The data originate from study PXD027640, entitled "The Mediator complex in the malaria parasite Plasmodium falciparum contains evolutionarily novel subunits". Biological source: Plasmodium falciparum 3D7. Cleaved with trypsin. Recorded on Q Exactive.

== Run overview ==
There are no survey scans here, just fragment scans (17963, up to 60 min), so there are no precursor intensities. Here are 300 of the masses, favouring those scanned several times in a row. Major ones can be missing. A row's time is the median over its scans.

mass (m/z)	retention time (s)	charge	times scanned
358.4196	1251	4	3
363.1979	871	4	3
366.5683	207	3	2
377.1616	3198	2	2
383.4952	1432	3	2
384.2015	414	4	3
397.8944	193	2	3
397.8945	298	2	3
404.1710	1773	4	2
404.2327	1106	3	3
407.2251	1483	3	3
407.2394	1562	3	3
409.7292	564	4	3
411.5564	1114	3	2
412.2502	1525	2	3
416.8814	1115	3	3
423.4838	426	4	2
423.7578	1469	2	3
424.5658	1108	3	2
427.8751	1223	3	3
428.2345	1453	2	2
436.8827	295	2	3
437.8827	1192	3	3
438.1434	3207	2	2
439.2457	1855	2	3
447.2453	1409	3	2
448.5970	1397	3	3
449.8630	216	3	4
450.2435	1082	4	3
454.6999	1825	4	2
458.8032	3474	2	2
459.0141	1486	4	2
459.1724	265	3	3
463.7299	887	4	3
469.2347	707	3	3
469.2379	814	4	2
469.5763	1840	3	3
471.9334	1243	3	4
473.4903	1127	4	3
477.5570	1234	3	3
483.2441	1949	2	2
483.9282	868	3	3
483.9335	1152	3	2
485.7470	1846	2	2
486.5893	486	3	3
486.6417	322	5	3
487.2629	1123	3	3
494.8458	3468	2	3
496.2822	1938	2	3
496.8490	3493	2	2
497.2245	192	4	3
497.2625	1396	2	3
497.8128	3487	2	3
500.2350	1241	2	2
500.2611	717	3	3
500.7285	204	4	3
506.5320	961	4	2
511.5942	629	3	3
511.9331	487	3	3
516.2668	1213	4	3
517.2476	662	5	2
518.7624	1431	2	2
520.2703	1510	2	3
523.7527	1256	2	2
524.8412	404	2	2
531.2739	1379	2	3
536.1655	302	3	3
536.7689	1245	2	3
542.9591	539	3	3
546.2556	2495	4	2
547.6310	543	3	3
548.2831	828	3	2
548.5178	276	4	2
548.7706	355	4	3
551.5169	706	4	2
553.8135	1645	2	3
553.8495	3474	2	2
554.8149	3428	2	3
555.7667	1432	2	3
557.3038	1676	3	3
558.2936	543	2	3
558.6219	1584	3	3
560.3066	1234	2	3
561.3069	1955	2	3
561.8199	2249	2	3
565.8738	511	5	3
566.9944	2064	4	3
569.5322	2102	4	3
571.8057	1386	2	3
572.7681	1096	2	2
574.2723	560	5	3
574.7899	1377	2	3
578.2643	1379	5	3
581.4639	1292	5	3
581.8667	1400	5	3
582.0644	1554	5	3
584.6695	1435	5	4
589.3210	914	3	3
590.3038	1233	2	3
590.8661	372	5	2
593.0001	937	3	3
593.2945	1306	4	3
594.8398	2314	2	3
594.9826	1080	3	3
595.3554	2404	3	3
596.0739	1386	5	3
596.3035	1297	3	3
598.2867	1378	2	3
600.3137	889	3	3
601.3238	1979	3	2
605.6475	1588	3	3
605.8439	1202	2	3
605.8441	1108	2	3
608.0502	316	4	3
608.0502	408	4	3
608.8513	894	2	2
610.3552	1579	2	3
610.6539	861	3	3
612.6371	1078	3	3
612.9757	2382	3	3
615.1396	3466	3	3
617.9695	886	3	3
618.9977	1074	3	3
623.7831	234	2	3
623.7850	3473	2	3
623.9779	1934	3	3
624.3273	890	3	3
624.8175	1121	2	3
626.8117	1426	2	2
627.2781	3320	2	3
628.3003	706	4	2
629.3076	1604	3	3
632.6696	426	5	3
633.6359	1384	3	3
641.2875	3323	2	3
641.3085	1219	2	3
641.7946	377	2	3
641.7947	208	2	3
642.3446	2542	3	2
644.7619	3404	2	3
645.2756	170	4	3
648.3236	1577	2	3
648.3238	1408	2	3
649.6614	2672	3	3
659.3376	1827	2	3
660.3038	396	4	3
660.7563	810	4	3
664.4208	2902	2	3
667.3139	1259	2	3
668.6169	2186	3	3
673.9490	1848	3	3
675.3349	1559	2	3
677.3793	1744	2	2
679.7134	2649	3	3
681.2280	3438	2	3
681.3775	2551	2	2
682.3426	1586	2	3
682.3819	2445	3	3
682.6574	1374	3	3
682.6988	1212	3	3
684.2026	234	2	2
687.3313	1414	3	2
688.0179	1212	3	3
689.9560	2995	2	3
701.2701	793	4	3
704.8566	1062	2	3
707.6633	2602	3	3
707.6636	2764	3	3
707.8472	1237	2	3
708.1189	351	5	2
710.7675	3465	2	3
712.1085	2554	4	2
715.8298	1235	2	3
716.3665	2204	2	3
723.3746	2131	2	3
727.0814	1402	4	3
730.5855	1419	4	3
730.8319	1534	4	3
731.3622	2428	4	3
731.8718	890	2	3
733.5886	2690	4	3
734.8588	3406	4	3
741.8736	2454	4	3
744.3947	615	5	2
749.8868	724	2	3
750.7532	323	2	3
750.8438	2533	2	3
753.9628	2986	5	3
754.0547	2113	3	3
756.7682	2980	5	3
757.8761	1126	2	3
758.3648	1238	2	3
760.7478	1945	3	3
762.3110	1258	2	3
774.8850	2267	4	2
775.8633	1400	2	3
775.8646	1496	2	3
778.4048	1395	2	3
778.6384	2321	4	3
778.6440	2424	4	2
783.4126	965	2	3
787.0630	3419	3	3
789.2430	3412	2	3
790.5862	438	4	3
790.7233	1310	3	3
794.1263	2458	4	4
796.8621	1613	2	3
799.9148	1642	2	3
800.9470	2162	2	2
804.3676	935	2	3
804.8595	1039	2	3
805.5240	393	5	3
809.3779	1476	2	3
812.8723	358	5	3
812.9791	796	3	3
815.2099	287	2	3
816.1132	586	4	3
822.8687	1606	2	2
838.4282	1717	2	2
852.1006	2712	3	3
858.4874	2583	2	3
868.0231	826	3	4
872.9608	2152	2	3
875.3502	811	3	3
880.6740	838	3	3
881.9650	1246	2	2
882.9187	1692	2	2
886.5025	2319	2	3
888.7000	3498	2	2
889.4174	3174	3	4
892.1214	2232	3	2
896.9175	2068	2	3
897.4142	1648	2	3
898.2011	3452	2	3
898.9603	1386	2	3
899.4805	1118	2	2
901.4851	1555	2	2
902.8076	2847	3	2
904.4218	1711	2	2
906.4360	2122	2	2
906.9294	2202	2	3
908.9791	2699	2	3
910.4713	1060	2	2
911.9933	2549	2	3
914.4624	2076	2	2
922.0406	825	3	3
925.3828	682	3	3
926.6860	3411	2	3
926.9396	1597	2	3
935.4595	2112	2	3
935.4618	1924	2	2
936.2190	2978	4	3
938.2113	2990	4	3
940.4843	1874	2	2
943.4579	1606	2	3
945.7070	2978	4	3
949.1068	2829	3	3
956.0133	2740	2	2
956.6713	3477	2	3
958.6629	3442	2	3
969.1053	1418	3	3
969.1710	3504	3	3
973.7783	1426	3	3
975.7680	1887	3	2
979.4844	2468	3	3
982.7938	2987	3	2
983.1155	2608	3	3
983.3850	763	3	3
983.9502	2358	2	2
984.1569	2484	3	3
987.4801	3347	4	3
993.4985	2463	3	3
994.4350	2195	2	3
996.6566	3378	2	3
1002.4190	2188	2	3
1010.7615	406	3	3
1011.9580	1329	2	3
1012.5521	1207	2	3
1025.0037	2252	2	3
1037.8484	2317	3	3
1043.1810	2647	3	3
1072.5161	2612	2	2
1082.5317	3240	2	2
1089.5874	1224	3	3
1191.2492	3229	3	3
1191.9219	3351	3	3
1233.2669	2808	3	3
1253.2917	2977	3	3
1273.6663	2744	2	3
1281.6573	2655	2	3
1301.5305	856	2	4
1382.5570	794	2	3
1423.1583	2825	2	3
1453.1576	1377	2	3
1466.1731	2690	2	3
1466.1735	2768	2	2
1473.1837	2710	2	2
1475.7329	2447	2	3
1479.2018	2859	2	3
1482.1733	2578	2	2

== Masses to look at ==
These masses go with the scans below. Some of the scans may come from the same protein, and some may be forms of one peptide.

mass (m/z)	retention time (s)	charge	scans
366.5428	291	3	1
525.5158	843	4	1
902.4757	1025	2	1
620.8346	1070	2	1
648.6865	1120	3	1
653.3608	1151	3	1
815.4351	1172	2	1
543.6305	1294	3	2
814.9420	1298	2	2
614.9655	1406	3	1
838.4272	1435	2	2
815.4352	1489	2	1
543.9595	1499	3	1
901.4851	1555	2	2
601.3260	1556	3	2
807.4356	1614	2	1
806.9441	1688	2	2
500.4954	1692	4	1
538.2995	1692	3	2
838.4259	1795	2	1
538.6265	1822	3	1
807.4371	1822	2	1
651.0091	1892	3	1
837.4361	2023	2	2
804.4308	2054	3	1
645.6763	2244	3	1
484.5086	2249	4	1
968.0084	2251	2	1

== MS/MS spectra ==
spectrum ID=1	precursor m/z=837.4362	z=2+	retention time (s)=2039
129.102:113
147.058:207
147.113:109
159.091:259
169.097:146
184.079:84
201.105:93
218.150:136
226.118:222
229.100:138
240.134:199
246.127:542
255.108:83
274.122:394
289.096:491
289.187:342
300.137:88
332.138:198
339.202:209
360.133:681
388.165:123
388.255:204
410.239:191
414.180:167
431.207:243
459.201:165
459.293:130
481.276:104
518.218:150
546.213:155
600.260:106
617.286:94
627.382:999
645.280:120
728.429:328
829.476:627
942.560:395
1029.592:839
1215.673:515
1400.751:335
Likeliest peptide: VC[+71.0371]GGAWSLTTPAAVAAK
Estimated confidence: fair
Explained peaks:
129.102 y1-H2O
147.113 y1
159.091 immonium W
169.097 internal PA
218.150 y2
240.134 internal PAA
246.127 a2
274.122 b2
289.096 internal C[+71.0371]GG
289.187 y3
339.202 internal PAAV
360.133 internal C[+71.0371]GGA
388.165 b4
388.255 y4
410.239 internal PAAVA
431.207 a5
459.201 b5
459.293 y5
481.276 internal PAAVAA
617.286 a6
627.382 y7
645.280 b6
728.429 y8
829.476 y9
942.560 y10
1029.592 y11
1215.673 y12
1400.751 y15

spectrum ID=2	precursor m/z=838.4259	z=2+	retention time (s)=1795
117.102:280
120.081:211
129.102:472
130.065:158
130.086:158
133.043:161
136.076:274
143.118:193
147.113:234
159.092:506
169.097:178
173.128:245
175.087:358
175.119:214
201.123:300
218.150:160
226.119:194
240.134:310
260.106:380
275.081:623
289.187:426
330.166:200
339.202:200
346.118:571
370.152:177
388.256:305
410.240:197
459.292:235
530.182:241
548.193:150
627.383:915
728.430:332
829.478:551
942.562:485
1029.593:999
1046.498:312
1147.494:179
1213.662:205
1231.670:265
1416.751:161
Likeliest peptide: VC[+57.0215]GGAW[+15.9949]SLTTPAAVAAK
Estimated confidence: good
Explained peaks:
129.102 y1-H2O
130.086 y1-NH3
133.043 immonium C(cam)
147.113 y1
159.092 immonium W
169.097 internal PA
201.123 y2-NH3
218.150 y2
240.134 internal PAA
260.106 b2
275.081 internal C[+57.0215]GG
289.187 y3
339.202 internal PAAV
346.118 internal C[+57.0215]GGA
388.256 y4
410.240 internal PAAVA
459.292 y5
627.383 y7
728.430 y8
829.478 y9
942.562 y10
1029.593 y11
1213.662 y12-H2O
1231.670 y12
1416.751 y15

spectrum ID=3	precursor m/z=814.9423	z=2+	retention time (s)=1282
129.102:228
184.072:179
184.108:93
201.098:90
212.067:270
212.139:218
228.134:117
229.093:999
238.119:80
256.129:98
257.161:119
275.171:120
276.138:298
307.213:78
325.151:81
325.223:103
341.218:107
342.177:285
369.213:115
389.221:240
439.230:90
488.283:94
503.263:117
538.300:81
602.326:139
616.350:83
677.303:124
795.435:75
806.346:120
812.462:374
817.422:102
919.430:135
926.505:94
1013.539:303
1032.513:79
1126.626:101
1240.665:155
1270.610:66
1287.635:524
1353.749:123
Likeliest peptide: M[+15.9949]KLNISNPLNNVQK
Estimated confidence: firm
Explained peaks:
129.102 y1-H2O
212.139 b2-CH4SO
257.161 y2-H2O
275.171 y2
276.138 b2
325.223 b3-CH4SO
341.218 internal LNI
342.177 internal LNN
389.221 b3
439.230 internal NPLN
488.283 y4
503.263 b4
538.300 internal PLNNV
602.326 y5
616.350 b5
795.435 y7-NH3
812.462 y7
817.422 b7
926.505 y8
1013.539 y9
1126.626 y10
1240.665 y11
1353.749 y12

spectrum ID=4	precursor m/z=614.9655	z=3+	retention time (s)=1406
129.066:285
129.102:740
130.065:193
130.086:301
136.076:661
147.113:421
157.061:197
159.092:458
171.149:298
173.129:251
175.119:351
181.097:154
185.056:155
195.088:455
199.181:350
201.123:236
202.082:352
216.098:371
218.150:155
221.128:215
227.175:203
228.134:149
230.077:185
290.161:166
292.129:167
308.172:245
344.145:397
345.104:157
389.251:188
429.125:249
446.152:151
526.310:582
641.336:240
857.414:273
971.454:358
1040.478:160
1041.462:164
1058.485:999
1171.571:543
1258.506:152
Likeliest peptide: TNDDLLLSNSEDHTIR
Estimated confidence: firm
Explained peaks:
175.119 y1
216.098 b2
344.145 internal DDL
345.104 internal NDD
389.251 y3
429.125 b4-NH3
446.152 b4
526.310 y4
641.336 y5
857.414 y7
971.454 y8
1040.478 y9-H2O
1041.462 y9-NH3
1058.485 y9
1171.571 y10

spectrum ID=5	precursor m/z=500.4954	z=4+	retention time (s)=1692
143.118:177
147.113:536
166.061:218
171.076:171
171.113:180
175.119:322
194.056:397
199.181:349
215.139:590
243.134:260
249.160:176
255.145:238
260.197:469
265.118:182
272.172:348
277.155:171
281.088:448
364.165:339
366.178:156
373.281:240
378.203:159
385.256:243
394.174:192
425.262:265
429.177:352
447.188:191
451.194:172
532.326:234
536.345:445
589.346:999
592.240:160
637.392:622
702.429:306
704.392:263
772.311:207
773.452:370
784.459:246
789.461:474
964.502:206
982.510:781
Likeliest peptide: IELMQHAKYLC[+57.0215]TFC[+57.0215]GK
Estimated confidence: good
Explained peaks:
147.113 y1
215.139 a2
243.134 b2
364.165 y3
772.311 y6

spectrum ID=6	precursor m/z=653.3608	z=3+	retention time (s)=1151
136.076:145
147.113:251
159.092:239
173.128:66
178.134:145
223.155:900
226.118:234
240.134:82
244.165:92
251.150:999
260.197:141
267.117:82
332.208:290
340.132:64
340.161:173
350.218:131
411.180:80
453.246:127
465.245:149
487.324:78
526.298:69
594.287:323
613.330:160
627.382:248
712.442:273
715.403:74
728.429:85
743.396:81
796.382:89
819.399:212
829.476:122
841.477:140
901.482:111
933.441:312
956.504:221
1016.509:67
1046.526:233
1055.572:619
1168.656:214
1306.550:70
Likeliest peptide: R[+14.0157]KVC[+57.0215]GGAWSLTTPAAVAAK
Estimated confidence: speculative
Alternative assignments: RK[+14.0157]VC[+57.0215]GGAWSLTTPAAVAAK, speculative
Explained peaks, assuming the first:
147.113 y1
159.092 immonium W
465.245 b8 2+
627.382 y7
715.403 a7
728.429 y8
743.396 b7
829.476 y9
1016.509 b9

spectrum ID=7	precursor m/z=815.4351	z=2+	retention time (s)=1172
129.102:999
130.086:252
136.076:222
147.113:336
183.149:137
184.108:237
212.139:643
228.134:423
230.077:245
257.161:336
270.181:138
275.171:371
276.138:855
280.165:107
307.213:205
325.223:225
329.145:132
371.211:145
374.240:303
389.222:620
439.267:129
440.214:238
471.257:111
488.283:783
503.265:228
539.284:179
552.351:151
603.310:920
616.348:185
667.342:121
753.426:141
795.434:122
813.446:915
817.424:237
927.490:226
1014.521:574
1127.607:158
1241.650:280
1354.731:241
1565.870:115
Against scan 3, the neutral mass is about 0.99 Da heavier. Recurring here: scan 3's b2, b3, b4, b5, b7, y2 and y4. Shifted by that mass: scan 3's y5 to 603.310, y7 to 813.446, y8 to 927.490, y9 to 1014.521, y10 to 1127.607.
Likeliest peptide: M[+15.9949]KLNISNPLN[+0.9840]NVQK
Estimated confidence: firm
Explained peaks:
129.102 y1-H2O
130.086 y1-NH3
147.113 y1
212.139 b2-CH4SO
228.134 internal LN
230.077 internal N[+0.9840]N
257.161 y2-H2O
275.171 y2
276.138 b2
325.223 b3-CH4SO
329.145 internal N[+0.9840]NV
371.211 b3-H2O
374.240 y3
389.222 b3
439.267 b4-CH4SO
440.214 internal NPLN[+0.9840]
471.257 y4-NH3
488.283 y4
503.265 b4
539.284 internal PLN[+0.9840]NV
552.351 b5-CH4SO
603.310 y5
616.348 b5
667.342 internal PLN[+0.9840]NVQ
753.426 b7-CH4SO
813.446 y7
817.424 b7
927.490 y8
1014.521 y9
1127.607 y10
1241.650 y11
1354.731 y12

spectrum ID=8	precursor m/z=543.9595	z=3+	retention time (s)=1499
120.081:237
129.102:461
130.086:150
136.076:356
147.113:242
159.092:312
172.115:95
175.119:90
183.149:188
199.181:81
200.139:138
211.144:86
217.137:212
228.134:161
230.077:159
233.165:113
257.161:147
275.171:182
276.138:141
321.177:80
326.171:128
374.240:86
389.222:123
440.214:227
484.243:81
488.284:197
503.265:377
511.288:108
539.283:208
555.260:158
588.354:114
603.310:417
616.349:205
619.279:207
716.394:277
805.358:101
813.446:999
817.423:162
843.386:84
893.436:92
Same neutral mass as scan 7, in a different charge state, but 5 min later. Shared peaks include scan 7's b5, b7, y1, y2, y3, y4, y5 and y7.
Likeliest peptide: M[+15.9949]KLNISNPLN[+0.9840]NVQK
Estimated confidence: good
Alternative assignments: M[+15.9949]KLNISNPLNN[+0.9840]VQK, speculative
Explained peaks, assuming the first:
129.102 y1-H2O
130.086 y1-NH3
147.113 y1
183.149 internal PL-CO
200.139 internal LN-CO
211.144 internal PL
228.134 internal LN
230.077 internal N[+0.9840]N
257.161 y2-H2O
275.171 y2
276.138 b2
326.171 internal PLN[+0.9840]
374.240 y3
389.222 b3
440.214 internal NPLN[+0.9840]
488.284 y4
503.265 b4
539.283 internal PLN[+0.9840]NV
588.354 a5
603.310 y5
616.349 b5
716.394 y6
813.446 y7
817.423 b7

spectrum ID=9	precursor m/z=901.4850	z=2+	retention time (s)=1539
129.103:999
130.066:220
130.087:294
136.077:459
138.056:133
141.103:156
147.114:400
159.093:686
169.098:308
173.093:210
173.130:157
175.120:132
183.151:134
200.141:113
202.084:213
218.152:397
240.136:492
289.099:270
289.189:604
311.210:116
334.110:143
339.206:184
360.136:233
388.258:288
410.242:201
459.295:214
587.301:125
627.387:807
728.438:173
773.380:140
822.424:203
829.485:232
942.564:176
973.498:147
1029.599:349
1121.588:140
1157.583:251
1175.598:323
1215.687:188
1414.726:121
Relative to scan 2, the neutral mass is about 126.12 Da heavier. Recurring here: that scan's y3, y4, y5, y7, y8, y9, y10 and y11.
Likeliest peptide: KVC[+71.0371]GGAWSLTTPAAVAAK
Estimated confidence: fair
Explained peaks:
129.103 y1-H2O
130.087 y1-NH3
141.103 internal PA-CO
147.114 y1
159.093 immonium W
169.098 internal PA
200.141 y2-H2O
218.152 y2
240.136 internal PAA
289.099 internal C[+71.0371]GG
289.189 y3
339.206 internal PAAV
360.136 internal C[+71.0371]GGA
388.258 y4
410.242 internal PAAVA
459.295 y5
587.301 b6
627.387 y7
728.438 y8
773.380 b7
829.485 y9
942.564 y10
973.498 b9
1029.599 y11
1157.583 b11-H2O
1175.598 b11
1215.687 y12
1414.726 b14

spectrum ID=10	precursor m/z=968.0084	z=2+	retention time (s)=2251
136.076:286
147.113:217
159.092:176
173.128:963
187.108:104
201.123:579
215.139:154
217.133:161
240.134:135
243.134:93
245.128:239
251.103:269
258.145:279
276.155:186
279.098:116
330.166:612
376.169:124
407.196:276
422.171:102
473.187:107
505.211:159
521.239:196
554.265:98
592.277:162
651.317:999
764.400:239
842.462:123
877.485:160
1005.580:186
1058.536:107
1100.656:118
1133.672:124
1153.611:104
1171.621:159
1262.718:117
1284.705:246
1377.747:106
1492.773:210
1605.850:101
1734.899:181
Likeliest peptide: SIEIDDEKKLLPFMEK
Estimated confidence: firm
Explained peaks:
147.113 y1
173.128 a2
201.123 b2
215.139 internal IE-CO
217.133 internal PF-CO
243.134 internal IE
245.128 internal PF
258.145 y2-H2O
276.155 y2
330.166 b3
376.169 internal PFM
407.196 y3
473.187 internal EIDD
505.211 internal PFME
554.265 y4
651.317 y5
764.400 y6
877.485 y7
1005.580 y8
1058.536 b9
1133.672 y9
1153.611 b10-H2O
1171.621 b10
1262.718 y10
1284.705 b11
1377.747 y11
1492.773 y12
1605.850 y13
1734.899 y14

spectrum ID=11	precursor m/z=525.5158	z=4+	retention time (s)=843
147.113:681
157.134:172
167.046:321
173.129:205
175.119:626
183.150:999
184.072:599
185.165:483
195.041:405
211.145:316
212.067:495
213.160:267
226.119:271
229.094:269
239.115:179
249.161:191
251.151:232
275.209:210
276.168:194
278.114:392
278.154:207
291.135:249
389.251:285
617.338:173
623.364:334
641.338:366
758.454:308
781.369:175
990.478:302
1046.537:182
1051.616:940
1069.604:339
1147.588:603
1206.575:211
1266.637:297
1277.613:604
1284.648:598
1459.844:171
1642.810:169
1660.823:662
Likeliest peptide: NNPIYNVHTNYKDHLTR
Estimated confidence: firm
Explained peaks:
175.119 y1
212.067 b2-NH3
229.094 b2
276.168 y2
389.251 y3
641.338 y5
1046.537 y8
1147.588 y9
1266.637 y10-H2O
1284.648 y10
1642.810 y13-H2O
1660.823 y13

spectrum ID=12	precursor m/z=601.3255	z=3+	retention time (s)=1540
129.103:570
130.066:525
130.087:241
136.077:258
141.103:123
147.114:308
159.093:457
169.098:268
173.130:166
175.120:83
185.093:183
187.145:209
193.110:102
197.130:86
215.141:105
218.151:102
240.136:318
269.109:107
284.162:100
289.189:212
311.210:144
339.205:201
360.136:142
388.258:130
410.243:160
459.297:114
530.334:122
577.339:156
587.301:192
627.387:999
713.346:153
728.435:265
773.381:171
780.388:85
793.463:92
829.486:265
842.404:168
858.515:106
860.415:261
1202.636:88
Against scan 2, the neutral mass is about 126.12 Da heavier. The peaks in common include that scan's y1, y2, y3, y4, y5, y7, y8 and y9.
Likeliest peptide: KVC[+71.0371]GGAWSLTTPAAVAAK
Estimated confidence: fair
Explained peaks:
129.103 y1-H2O
130.087 y1-NH3
141.103 internal PA-CO
147.114 y1
159.093 immonium W
169.098 internal PA
187.145 internal LT-CO
197.130 internal LT-H2O
215.141 internal LT
218.151 y2
240.136 internal PAA
289.189 y3
339.205 internal PAAV
360.136 internal C[+71.0371]GGA
388.258 y4
410.243 internal PAAVA
459.297 y5
530.334 y6
587.301 b6
627.387 y7
728.435 y8
773.381 b7
829.486 y9
842.404 b8-H2O
860.415 b8

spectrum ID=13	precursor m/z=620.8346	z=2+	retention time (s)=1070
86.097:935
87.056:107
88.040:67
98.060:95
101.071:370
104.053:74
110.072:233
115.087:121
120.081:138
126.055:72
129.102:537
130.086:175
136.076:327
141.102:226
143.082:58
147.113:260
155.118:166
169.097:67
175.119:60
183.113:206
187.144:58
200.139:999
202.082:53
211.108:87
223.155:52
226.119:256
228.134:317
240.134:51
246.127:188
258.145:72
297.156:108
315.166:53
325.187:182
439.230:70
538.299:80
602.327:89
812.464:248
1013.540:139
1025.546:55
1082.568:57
Relative to scan 3, the neutral mass is about 388.22 Da lighter. Shared peaks include scan 3's y5, y7 and y9. Shifted by that mass: scan 3's b5 to 228.134 (b2 here).
Likeliest peptide: NISNPLNNVQK
Estimated confidence: firm
Explained peaks:
86.097 immonium L/I
87.056 a1
101.071 immonium Q
129.102 y1-H2O
130.086 y1-NH3
147.113 y1
200.139 a2
202.082 internal SN
211.108 b2-NH3
228.134 b2
258.145 y2-NH3
297.156 b3-H2O
315.166 b3
325.187 internal NPL
439.230 internal NPLN
538.299 internal PLNNV
602.327 y5
812.464 y7
1013.540 y9

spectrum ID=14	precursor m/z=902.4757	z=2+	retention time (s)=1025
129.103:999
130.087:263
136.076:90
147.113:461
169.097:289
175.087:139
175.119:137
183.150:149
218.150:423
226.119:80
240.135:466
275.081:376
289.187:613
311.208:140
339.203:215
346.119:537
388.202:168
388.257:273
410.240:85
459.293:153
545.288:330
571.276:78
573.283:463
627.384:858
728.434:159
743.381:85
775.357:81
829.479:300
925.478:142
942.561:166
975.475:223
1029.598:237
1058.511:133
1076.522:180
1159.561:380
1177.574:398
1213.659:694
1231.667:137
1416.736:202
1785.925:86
Against scan 2, this peptide measures about 128.10 Da heavier. Shared peaks include scan 2's y4, y5, y7, y8, y9, y10, y11 and y12. Shifted by that mass: that scan's b2 to 388.202 (b3 here).
Likeliest peptide: KVC[+57.0215]GGAW[+15.9949]SLTTPAAVAAK
Estimated confidence: good
Explained peaks:
129.103 y1-H2O
130.087 y1-NH3
147.113 y1
169.097 internal PA
218.150 y2
240.135 internal PAA
275.081 internal C[+57.0215]GG
289.187 y3
339.203 internal PAAV
346.119 internal C[+57.0215]GGA
388.202 b3
388.257 y4
410.240 internal PAAVA
459.293 y5
545.288 a6
573.283 b6
627.384 y7
728.434 y8
775.357 b7
829.479 y9
942.561 y10
975.475 b9
1029.598 y11
1058.511 b10-H2O
1076.522 b10
1159.561 b11-H2O
1177.574 b11
1213.659 y12-H2O
1231.667 y12

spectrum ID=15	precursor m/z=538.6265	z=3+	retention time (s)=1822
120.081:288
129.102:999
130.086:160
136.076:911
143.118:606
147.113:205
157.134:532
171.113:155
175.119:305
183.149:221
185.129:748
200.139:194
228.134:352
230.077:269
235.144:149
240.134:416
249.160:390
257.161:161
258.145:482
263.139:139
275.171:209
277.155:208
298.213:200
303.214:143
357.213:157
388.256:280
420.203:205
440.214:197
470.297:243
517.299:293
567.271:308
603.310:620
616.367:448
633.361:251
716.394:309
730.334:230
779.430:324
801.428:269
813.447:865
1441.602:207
Likeliest peptide: MKLNISNPLN[+0.9840]NVQK
Estimated confidence: tentative
Alternative assignments: MKLNISNPLNN[+0.9840]VQK, tentative
Explained peaks, assuming the first:
129.102 y1-H2O
130.086 y1-NH3
147.113 y1
257.161 y2-H2O
258.145 y2-NH3
275.171 y2
357.213 y3-NH3
440.214 internal NPLN[+0.9840]
603.310 y5
716.394 y6
801.428 b7
813.447 y7

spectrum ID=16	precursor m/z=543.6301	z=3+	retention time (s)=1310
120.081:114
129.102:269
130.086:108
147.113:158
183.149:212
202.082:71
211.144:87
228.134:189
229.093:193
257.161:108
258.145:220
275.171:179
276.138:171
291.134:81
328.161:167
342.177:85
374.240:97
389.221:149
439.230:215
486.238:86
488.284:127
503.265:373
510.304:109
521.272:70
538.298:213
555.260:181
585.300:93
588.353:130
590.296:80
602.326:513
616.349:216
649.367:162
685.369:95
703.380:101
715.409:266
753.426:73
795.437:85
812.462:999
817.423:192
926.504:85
The same neutral mass as scan 3, at another charge and at about the same time. Recurring here: scan 3's b4, b5, b7, y2, y4, y5, y7 and y8.
Likeliest peptide: M[+15.9949]KLNISNPLNNVQK
Estimated confidence: firm
Explained peaks:
129.102 y1-H2O
130.086 y1-NH3
147.113 y1
183.149 internal PL-CO
202.082 internal SN
211.144 internal PL
228.134 internal LN
229.093 internal NN
257.161 y2-H2O
258.145 y2-NH3
275.171 y2
276.138 b2
328.161 internal NNV
342.177 internal LNN
374.240 y3
389.221 b3
439.230 internal NPLN
486.238 b4-NH3
488.284 y4
503.265 b4
538.298 internal PLNNV
585.300 y5-NH3
588.353 a5
602.326 y5
616.349 b5
685.369 b6-H2O
703.380 b6
715.409 y6
753.426 b7-CH4SO
795.437 y7-NH3
812.462 y7
817.423 b7
926.504 y8

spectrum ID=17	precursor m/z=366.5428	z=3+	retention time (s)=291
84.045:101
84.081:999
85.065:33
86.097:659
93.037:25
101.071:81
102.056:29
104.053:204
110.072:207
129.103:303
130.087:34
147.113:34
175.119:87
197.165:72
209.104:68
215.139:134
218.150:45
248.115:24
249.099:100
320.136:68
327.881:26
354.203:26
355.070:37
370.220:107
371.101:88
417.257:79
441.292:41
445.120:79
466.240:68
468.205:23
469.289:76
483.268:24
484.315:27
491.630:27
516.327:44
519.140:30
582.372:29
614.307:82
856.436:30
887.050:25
Likeliest peptide: KIELMQHAK
Estimated confidence: firm
Explained peaks:
84.045 immonium E-H2O
84.081 immonium K-NH3
86.097 immonium L/I
101.071 immonium Q
102.056 immonium E
104.053 immonium M
110.072 immonium H
129.103 y1-H2O
130.087 y1-NH3
147.113 y1
218.150 y2
354.203 b3-NH3
466.240 y4-NH3
468.205 internal MQHA
483.268 y4
484.315 b4
614.307 y5
856.436 y7

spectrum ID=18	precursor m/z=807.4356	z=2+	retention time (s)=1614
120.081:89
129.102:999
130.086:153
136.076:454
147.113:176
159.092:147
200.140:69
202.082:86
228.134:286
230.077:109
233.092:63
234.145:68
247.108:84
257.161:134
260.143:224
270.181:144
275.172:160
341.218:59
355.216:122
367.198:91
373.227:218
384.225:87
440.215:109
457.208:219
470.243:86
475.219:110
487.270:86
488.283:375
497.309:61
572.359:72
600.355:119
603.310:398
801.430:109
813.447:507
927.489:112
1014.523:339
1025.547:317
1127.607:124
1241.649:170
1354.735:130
Against scan 7, this peptide measures about 16.00 Da lighter. Shared peaks include scan 7's y4, y5, y7, y8, y9, y10, y11 and y12. Shifted by that mass: scan 7's b2 to 260.143, b3 to 373.227, b4 to 487.270, b5 to 600.355, b7 to 801.430.
Likeliest peptide: MKLNISNPLN[+0.9840]NVQK
Estimated confidence: good
Explained peaks:
129.102 y1-H2O
130.086 y1-NH3
147.113 y1
200.140 internal LN-CO
202.082 internal SN
228.134 internal LN
230.077 internal N[+0.9840]N
257.161 y2-H2O
260.143 b2
275.172 y2
341.218 internal LNI
355.216 b3-H2O
373.227 b3
440.215 internal NPLN[+0.9840]
457.208 internal N[+0.9840]NVQ
470.243 b4-NH3
487.270 b4
488.283 y4
572.359 a5
600.355 b5
603.310 y5
801.430 b7
813.447 y7
927.489 y8
1014.523 y9
1127.607 y10
1241.649 y11
1354.735 y12

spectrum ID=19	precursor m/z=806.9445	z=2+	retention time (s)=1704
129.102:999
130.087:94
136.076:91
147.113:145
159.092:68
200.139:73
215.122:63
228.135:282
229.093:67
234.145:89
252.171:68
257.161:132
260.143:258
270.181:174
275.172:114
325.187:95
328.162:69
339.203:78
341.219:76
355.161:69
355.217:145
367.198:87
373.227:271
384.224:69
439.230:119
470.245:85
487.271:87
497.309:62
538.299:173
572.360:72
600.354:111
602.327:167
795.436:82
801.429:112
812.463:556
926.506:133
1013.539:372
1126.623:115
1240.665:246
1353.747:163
Against scan 18, the neutral mass is about 0.98 Da lighter. Shared peaks include scan 18's b2, b3, b4, b5, b7, y1 and y2. Moved by the same mass: that scan's y5 to 602.327, y7 to 812.463, y8 to 926.506, y9 to 1013.539, y10 to 1126.623.
Likeliest peptide: MKLNISNPLNNVQK
Estimated confidence: firm
Explained peaks:
129.102 y1-H2O
130.087 y1-NH3
147.113 y1
200.139 internal LN-CO
228.135 internal LN
229.093 internal NN
257.161 y2-H2O
260.143 b2
275.172 y2
325.187 internal NPL
328.162 internal NNV
341.219 internal LNI
355.217 b3-H2O
373.227 b3
439.230 internal NPLN
470.245 b4-NH3
487.271 b4
538.299 internal PLNNV
572.360 a5
600.354 b5
602.327 y5
795.436 y7-NH3
801.429 b7
812.463 y7
926.506 y8
1013.539 y9
1126.623 y10
1240.665 y11
1353.747 y12

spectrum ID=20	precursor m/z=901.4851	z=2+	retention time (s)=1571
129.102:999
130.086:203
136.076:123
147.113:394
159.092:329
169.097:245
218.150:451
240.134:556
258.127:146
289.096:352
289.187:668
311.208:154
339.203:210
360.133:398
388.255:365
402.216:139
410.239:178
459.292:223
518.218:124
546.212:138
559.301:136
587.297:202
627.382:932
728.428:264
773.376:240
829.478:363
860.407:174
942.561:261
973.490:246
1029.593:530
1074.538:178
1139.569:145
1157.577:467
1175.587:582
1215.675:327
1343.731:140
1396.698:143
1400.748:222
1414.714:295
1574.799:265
Against scan 14, the neutral mass is about 1.98 Da lighter. Shared peaks include scan 14's y3, y4, y5, y7, y8, y9, y10 and y11. Shifted by that mass: that scan's b7 to 773.376, b9 to 973.490, b10 to 1074.538, b11 to 1175.587.
Likeliest peptide: KVC[+71.0371]GGAWSLTTPAAVAAK
Estimated confidence: good
Explained peaks:
129.102 y1-H2O
130.086 y1-NH3
147.113 y1
159.092 immonium W
169.097 internal PA
218.150 y2
240.134 internal PAA
289.096 internal C[+71.0371]GG
289.187 y3
339.203 internal PAAV
360.133 internal C[+71.0371]GGA
388.255 y4
402.216 b3
410.239 internal PAAVA
459.292 y5
559.301 a6
587.297 b6
627.382 y7
728.428 y8
773.376 b7
829.478 y9
860.407 b8
942.561 y10
973.490 b9
1029.593 y11
1074.538 b10
1157.577 b11-H2O
1175.587 b11
1215.675 y12
1343.731 y14
1396.698 b14-H2O
1400.748 y15
1414.714 b14
1574.799 y16

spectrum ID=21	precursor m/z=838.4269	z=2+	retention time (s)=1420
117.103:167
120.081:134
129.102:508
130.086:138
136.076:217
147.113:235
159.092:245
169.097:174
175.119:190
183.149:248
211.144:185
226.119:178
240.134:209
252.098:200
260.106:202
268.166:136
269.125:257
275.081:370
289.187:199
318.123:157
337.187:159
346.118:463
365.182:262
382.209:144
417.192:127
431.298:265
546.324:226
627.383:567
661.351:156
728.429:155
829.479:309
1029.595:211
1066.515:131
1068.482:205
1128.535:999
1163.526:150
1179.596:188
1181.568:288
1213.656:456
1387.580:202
Likeliest peptide: VC[+57.0215]GGAW[+15.9949]SLTTPAAVAAK
Estimated confidence: tentative
Explained peaks:
129.102 y1-H2O
130.086 y1-NH3
147.113 y1
159.092 immonium W
240.134 internal PAA
260.106 b2
275.081 internal C[+57.0215]GG
289.187 y3
346.118 internal C[+57.0215]GGA
627.383 y7
728.429 y8
829.479 y9
1029.595 y11
1213.656 y12-H2O

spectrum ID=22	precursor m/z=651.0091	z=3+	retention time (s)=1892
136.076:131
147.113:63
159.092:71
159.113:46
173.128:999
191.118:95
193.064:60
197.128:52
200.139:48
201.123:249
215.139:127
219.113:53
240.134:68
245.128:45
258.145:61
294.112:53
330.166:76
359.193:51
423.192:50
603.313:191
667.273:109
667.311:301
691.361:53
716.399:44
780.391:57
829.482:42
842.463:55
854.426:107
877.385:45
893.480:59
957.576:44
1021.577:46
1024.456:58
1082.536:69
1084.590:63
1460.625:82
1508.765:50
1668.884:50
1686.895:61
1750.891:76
Compared with scan 10, the neutral mass is about 16.00 Da heavier. Recurring here: that scan's b2, b3 and y1. Moved by the same mass: scan 10's y3 to 423.192, y5 to 667.311, y6 to 780.391, y7 to 893.480, y8 to 1021.577.
Likeliest peptide: SIEIDDEKKLLPFM[+15.9949]EK
Estimated confidence: firm
Explained peaks:
147.113 y1
173.128 a2
201.123 b2
245.128 internal PF
258.145 y2-H2O
330.166 b3
359.193 y3-CH4SO
423.192 y3
603.313 y5-CH4SO
667.311 y5
716.399 y6-CH4SO
780.391 y6
829.482 y7-CH4SO
893.480 y7
957.576 y8-CH4SO
1021.577 y8
1508.765 y12
1686.895 y14-CH4SO
1750.891 y14

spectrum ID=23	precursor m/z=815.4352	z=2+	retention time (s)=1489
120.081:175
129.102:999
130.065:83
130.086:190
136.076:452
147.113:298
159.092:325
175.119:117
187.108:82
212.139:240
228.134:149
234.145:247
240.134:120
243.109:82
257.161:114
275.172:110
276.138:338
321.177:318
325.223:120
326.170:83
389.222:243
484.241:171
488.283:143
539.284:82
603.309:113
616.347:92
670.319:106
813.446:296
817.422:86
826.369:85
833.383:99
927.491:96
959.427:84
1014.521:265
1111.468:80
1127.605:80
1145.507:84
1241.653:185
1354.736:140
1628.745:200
The same precursor as scan 7, but 5 min later. Recurring here: that scan's y4, y5, y7, y8, y9, y10, y11 and y12.
Likeliest peptide: M[+15.9949]KLNISNPLN[+0.9840]NVQK
Estimated confidence: firm
Explained peaks:
129.102 y1-H2O
130.086 y1-NH3
147.113 y1
212.139 b2-CH4SO
257.161 y2-H2O
275.172 y2
276.138 b2
325.223 b3-CH4SO
326.170 internal PLN[+0.9840]
389.222 b3
488.283 y4
539.284 internal PLN[+0.9840]NV
603.309 y5
616.347 b5
813.446 y7
817.422 b7
927.491 y8
1014.521 y9
1127.605 y10
1241.653 y11
1354.736 y12

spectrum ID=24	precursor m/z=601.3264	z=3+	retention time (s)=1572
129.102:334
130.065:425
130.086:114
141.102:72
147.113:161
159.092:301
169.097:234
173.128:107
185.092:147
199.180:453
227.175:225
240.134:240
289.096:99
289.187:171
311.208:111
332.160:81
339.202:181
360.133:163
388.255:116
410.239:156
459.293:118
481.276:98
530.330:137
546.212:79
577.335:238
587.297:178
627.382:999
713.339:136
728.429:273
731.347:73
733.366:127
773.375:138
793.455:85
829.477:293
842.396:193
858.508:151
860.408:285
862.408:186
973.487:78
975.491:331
Same neutral mass as scan 20, at another charge and at about the same time. Recurring here: scan 20's b9, y1, y3, y4, y5, y7, y8 and y9.
Likeliest peptide: KVC[+71.0371]GGAWSLTTPAAVAAK
Estimated confidence: fair
Explained peaks:
129.102 y1-H2O
130.086 y1-NH3
141.102 internal PA-CO
147.113 y1
159.092 immonium W
169.097 internal PA
240.134 internal PAA
289.096 internal C[+71.0371]GG
289.187 y3
339.202 internal PAAV
360.133 internal C[+71.0371]GGA
388.255 y4
410.239 internal PAAVA
459.293 y5
481.276 internal PAAVAA
530.330 y6
587.297 b6
627.382 y7
728.429 y8
773.375 b7
829.477 y9
842.396 b8-H2O
860.408 b8
973.487 b9

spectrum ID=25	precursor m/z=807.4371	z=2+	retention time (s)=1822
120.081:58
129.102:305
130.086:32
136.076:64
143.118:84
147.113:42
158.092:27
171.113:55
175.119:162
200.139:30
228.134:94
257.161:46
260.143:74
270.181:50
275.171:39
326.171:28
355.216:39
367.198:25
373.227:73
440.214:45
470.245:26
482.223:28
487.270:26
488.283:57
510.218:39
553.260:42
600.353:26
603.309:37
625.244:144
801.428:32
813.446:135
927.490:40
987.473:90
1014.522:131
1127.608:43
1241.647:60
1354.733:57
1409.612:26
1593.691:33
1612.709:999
The same precursor as scan 18, but 3 min later. Recurring here: scan 18's y4, y5, y7, y8, y9, y10, y11 and y12.
Likeliest peptide: MKLNISNPLN[+0.9840]NVQK
Estimated confidence: good
Explained peaks:
129.102 y1-H2O
130.086 y1-NH3
147.113 y1
257.161 y2-H2O
260.143 b2
275.171 y2
326.171 internal PLN[+0.9840]
355.216 b3-H2O
373.227 b3
440.214 internal NPLN[+0.9840]
470.245 b4-NH3
487.270 b4
488.283 y4
600.353 b5
603.309 y5
801.428 b7
813.446 y7
927.490 y8
1014.522 y9
1127.608 y10
1241.647 y11
1354.733 y12

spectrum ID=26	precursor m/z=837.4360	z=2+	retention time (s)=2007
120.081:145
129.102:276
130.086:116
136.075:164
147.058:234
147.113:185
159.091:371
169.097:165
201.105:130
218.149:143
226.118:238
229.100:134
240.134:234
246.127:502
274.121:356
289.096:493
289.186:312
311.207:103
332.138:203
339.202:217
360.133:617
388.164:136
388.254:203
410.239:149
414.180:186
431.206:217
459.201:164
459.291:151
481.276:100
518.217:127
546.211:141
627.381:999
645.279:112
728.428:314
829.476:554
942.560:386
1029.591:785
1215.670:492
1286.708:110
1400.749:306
Relative to scan 20, the neutral mass is about 128.10 Da lighter. Recurring here: that scan's y5, y7, y8, y9, y10, y11, y12 and y15. Moved by the same mass: that scan's b3 to 274.121 (b2 here), b6 to 459.201 (b5 here), b7 to 645.279 (b6 here).
Likeliest peptide: VC[+71.0371]GGAWSLTTPAAVAAK
Estimated confidence: fair
Explained peaks:
129.102 y1-H2O
130.086 y1-NH3
147.113 y1
159.091 immonium W
169.097 internal PA
218.149 y2
240.134 internal PAA
246.127 a2
274.121 b2
289.096 internal C[+71.0371]GG
289.186 y3
339.202 internal PAAV
360.133 internal C[+71.0371]GGA
388.164 b4
388.254 y4
410.239 internal PAAVA
431.206 a5
459.201 b5
459.291 y5
481.276 internal PAAVAA
627.381 y7
645.279 b6
728.428 y8
829.476 y9
942.560 y10
1029.591 y11
1215.670 y12
1286.708 y13
1400.749 y15

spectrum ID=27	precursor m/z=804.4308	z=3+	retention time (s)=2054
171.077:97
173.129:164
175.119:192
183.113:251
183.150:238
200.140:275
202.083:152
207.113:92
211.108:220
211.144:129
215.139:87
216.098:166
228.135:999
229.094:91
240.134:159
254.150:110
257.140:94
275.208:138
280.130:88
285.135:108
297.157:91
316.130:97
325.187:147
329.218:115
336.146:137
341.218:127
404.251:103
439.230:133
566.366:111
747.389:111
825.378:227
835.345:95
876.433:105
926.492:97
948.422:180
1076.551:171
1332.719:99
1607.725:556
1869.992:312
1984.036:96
Likeliest peptide: LNISNPLNNVQKSIEIDDEKK
Estimated confidence: firm
Explained peaks:
183.150 internal PL-CO
200.140 a2
202.083 internal SN
211.108 b2-NH3
211.144 internal PL
228.135 b2
229.094 internal NN
275.208 y2
325.187 internal NPL
329.218 internal KSI
341.218 b3
404.251 y3
439.230 internal NPLN
747.389 y6
876.433 y7
926.492 y16-H2O 2+
1076.551 y9
1869.992 y16
1984.036 y17

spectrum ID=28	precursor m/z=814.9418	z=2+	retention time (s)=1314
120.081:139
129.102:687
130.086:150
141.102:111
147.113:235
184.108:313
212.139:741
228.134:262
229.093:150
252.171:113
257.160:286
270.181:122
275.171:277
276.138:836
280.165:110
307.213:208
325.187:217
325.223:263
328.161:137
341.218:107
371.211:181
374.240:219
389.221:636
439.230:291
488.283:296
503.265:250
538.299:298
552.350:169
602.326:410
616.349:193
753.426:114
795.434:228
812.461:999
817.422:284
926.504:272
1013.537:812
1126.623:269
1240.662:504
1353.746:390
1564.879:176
The same neutral mass as scan 16, at another charge and at about the same time. The peaks in common include scan 16's b7, y1, y2, y3, y4, y5, y7 and y8.
Likeliest peptide: M[+15.9949]KLNISNPLNNVQK
Estimated confidence: firm
Explained peaks:
129.102 y1-H2O
130.086 y1-NH3
147.113 y1
212.139 b2-CH4SO
228.134 internal LN
229.093 internal NN
257.160 y2-H2O
275.171 y2
276.138 b2
325.187 internal NPL
325.223 b3-CH4SO
328.161 internal NNV
341.218 internal LNI
371.211 b3-H2O
374.240 y3
389.221 b3
439.230 internal NPLN
488.283 y4
503.265 b4
538.299 internal PLNNV
552.350 b5-CH4SO
602.326 y5
616.349 b5
753.426 b7-CH4SO
795.434 y7-NH3
812.461 y7
817.422 b7
926.504 y8
1013.537 y9
1126.623 y10
1240.662 y11
1353.746 y12

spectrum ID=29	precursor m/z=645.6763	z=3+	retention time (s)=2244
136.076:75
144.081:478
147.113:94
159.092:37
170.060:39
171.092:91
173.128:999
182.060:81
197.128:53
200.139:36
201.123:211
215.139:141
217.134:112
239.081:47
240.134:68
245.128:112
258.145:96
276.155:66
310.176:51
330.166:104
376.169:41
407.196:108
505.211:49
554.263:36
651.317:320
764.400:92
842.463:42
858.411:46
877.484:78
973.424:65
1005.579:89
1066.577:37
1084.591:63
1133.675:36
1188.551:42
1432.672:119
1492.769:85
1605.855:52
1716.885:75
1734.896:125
Same neutral mass as scan 10, in a different charge state and at about the same time. Shared peaks include that scan's y5, y6, y7, y8, y9, y12, y13 and y14.
Likeliest peptide: SIEIDDEKKLLPFMEK
Estimated confidence: firm
Explained peaks:
147.113 y1
173.128 a2
201.123 b2
217.134 internal PF-CO
245.128 internal PF
258.145 y2-H2O
276.155 y2
330.166 b3
376.169 internal PFM
407.196 y3
505.211 internal PFME
554.263 y4
651.317 y5
764.400 y6
877.484 y7
1005.579 y8
1133.675 y9
1492.769 y12
1605.855 y13
1716.885 y14-H2O
1734.896 y14

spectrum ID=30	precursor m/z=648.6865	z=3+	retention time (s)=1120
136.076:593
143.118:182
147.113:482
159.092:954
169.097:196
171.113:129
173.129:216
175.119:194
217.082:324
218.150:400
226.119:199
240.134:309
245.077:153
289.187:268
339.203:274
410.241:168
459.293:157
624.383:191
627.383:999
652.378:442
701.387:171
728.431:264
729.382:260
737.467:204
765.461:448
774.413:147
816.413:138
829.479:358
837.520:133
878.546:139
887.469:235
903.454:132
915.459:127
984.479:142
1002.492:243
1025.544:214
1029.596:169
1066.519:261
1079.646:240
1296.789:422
Against scan 14, the neutral mass is about 140.10 Da heavier. Recurring here: that scan's y1, y2, y3, y5, y7, y8, y9 and y11. Moved by the same mass: that scan's b7 to 915.459 (b8 here).
Likeliest peptide: RKVC[+57.0215]GGAWSLTTPAAVAAK
Estimated confidence: firm
Explained peaks:
143.118 internal AV-CO
147.113 y1
159.092 immonium W
169.097 internal PA
171.113 internal AV
218.150 y2
240.134 internal PAA
289.187 y3
339.203 internal PAAV
410.241 internal PAAVA
459.293 y5
627.383 y7
701.387 a7
728.431 y8
729.382 b7
829.479 y9
887.469 a8
915.459 b8
984.479 b9-H2O
1002.492 b9
1029.596 y11

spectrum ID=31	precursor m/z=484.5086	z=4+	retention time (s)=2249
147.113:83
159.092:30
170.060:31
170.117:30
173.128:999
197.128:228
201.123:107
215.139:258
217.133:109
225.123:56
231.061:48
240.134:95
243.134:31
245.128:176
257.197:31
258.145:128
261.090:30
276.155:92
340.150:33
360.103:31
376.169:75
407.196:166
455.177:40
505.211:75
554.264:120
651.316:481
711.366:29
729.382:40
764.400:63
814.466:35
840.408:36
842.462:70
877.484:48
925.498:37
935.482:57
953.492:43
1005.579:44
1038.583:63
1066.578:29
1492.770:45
Same neutral mass as scan 29, at another charge and at about the same time. Recurring here: that scan's y2, y3, y4, y5, y6, y7, y8 and y12.
Likeliest peptide: SIEIDDEKKLLPFMEK
Estimated confidence: firm
Explained peaks:
147.113 y1
173.128 a2
201.123 b2
215.139 internal IE-CO
217.133 internal PF-CO
225.123 internal IE-H2O
231.061 internal DD
243.134 internal IE
245.128 internal PF
257.197 internal KK
258.145 y2-H2O
261.090 internal ME
276.155 y2
360.103 internal DDE
376.169 internal PFM
407.196 y3
505.211 internal PFME
554.264 y4
651.316 y5
764.400 y6
877.484 y7
1005.579 y8
1492.770 y12

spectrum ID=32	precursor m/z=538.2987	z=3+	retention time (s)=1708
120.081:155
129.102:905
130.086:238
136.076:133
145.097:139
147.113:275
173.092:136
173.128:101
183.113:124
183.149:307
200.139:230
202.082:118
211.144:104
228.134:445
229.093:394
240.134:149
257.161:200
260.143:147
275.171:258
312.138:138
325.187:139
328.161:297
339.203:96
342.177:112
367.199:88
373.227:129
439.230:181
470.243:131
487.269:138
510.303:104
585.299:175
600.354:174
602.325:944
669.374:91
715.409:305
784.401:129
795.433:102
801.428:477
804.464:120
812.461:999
The same neutral mass as scan 19, at another charge and at about the same time. The peaks in common include scan 19's b3, b4, b5, b7, y1, y2, y5 and y7.
Likeliest peptide: MKLNISNPLNNVQK
Estimated confidence: firm
Explained peaks:
129.102 y1-H2O
130.086 y1-NH3
147.113 y1
183.149 internal PL-CO
200.139 internal LN-CO
202.082 internal SN
211.144 internal PL
228.134 internal LN
229.093 internal NN
257.161 y2-H2O
260.143 b2
275.171 y2
325.187 internal NPL
328.161 internal NNV
342.177 internal LNN
373.227 b3
439.230 internal NPLN
470.243 b4-NH3
487.269 b4
585.299 y5-NH3
600.354 b5
602.325 y5
669.374 b6-H2O
715.409 y6
784.401 b7-NH3
795.433 y7-NH3
801.428 b7
812.461 y7

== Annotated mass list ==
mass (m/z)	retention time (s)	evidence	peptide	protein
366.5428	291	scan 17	KIELMQHAK	RPL37A
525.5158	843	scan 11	NNPIYNVHTNYKDHLTR	Coatomer alpha subunit, putative (C6KSR5)
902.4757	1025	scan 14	KVC[+57.0215]GGAW[+15.9949]SLTTPAAVAAK	RPL37A
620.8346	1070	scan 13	NISNPLNNVQK	40S ribosomal protein S6 (Q8IDR9)
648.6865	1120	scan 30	RKVC[+57.0215]GGAWSLTTPAAVAAK	RPL37A
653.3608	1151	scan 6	R[+14.0157]KVC[+57.0215]GGAWSLTTPAAVAAK (only a guess)	RPL37A, if the peptide is right
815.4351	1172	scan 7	M[+15.9949]KLNISNPLN[+0.9840]NVQK	40S ribosomal protein S6 (Q8IDR9)
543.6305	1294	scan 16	M[+15.9949]KLNISNPLNNVQK	40S ribosomal protein S6 (Q8IDR9)
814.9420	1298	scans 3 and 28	M[+15.9949]KLNISNPLNNVQK	40S ribosomal protein S6 (Q8IDR9)
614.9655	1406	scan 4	TNDDLLLSNSEDHTIR	Coatomer alpha subunit, putative (C6KSR5)
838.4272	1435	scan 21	VC[+57.0215]GGAW[+15.9949]SLTTPAAVAAK (only a guess)	RPL37A, if the peptide is right
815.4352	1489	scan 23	M[+15.9949]KLNISNPLN[+0.9840]NVQK	40S ribosomal protein S6 (Q8IDR9)
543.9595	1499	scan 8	M[+15.9949]KLNISNPLN[+0.9840]NVQK (site uncertain)	40S ribosomal protein S6 (Q8IDR9)
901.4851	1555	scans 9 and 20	KVC[+71.0371]GGAWSLTTPAAVAAK	RPL37A
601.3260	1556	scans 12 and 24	KVC[+71.0371]GGAWSLTTPAAVAAK (uncertain)	RPL37A, if the peptide is right
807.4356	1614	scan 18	MKLNISNPLN[+0.9840]NVQK	40S ribosomal protein S6 (Q8IDR9)
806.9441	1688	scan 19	MKLNISNPLNNVQK	40S ribosomal protein S6 (Q8IDR9)
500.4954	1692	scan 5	IELMQHAKYLC[+57.0215]TFC[+57.0215]GK	RPL37A
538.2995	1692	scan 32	MKLNISNPLNNVQK	40S ribosomal protein S6 (Q8IDR9)
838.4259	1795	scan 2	VC[+57.0215]GGAW[+15.9949]SLTTPAAVAAK	RPL37A
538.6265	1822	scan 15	MKLNISNPLN[+0.9840]NVQK (site uncertain)	40S ribosomal protein S6 (Q8IDR9)
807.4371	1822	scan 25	MKLNISNPLN[+0.9840]NVQK	40S ribosomal protein S6 (Q8IDR9)
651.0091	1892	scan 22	SIEIDDEKKLLPFM[+15.9949]EK	40S ribosomal protein S6 (Q8IDR9)
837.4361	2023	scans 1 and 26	VC[+71.0371]GGAWSLTTPAAVAAK (uncertain)	RPL37A, if the peptide is right
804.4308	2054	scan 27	LNISNPLNNVQKSIEIDDEKK	40S ribosomal protein S6 (Q8IDR9)
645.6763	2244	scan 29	SIEIDDEKKLLPFMEK	40S ribosomal protein S6 (Q8IDR9)
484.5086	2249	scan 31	SIEIDDEKKLLPFMEK	40S ribosomal protein S6 (Q8IDR9)
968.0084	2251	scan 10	SIEIDDEKKLLPFMEK	40S ribosomal protein S6 (Q8IDR9)

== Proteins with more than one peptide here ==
- Scans 2, 5, 14, 17, 20 and 30: 5 peptides of Large ribosomal subunit protein eL43 (RPL37A, O96184). These scans cover residues 28-44 and 62-80 of its 96 residues. Scans 1, 6, 9, 12, 21, 24 and 26 may belong here too.
- Scans 3, 7, 8, 10, 13, 15, 16, 18, 19, 22, 23, 25, 27, 28, 29, 31 and 32: 4 peptides of 40S ribosomal protein S6 (PF3D7_1342000, Q8IDR9). These scans cover residues 1-30 of its 306 residues.
- Scans 4 and 11: 2 peptides of Coatomer alpha subunit, putative (PF3D7_0606700, C6KSR5). These scans cover residues 325-340 and 1110-1126 of its 1512 residues.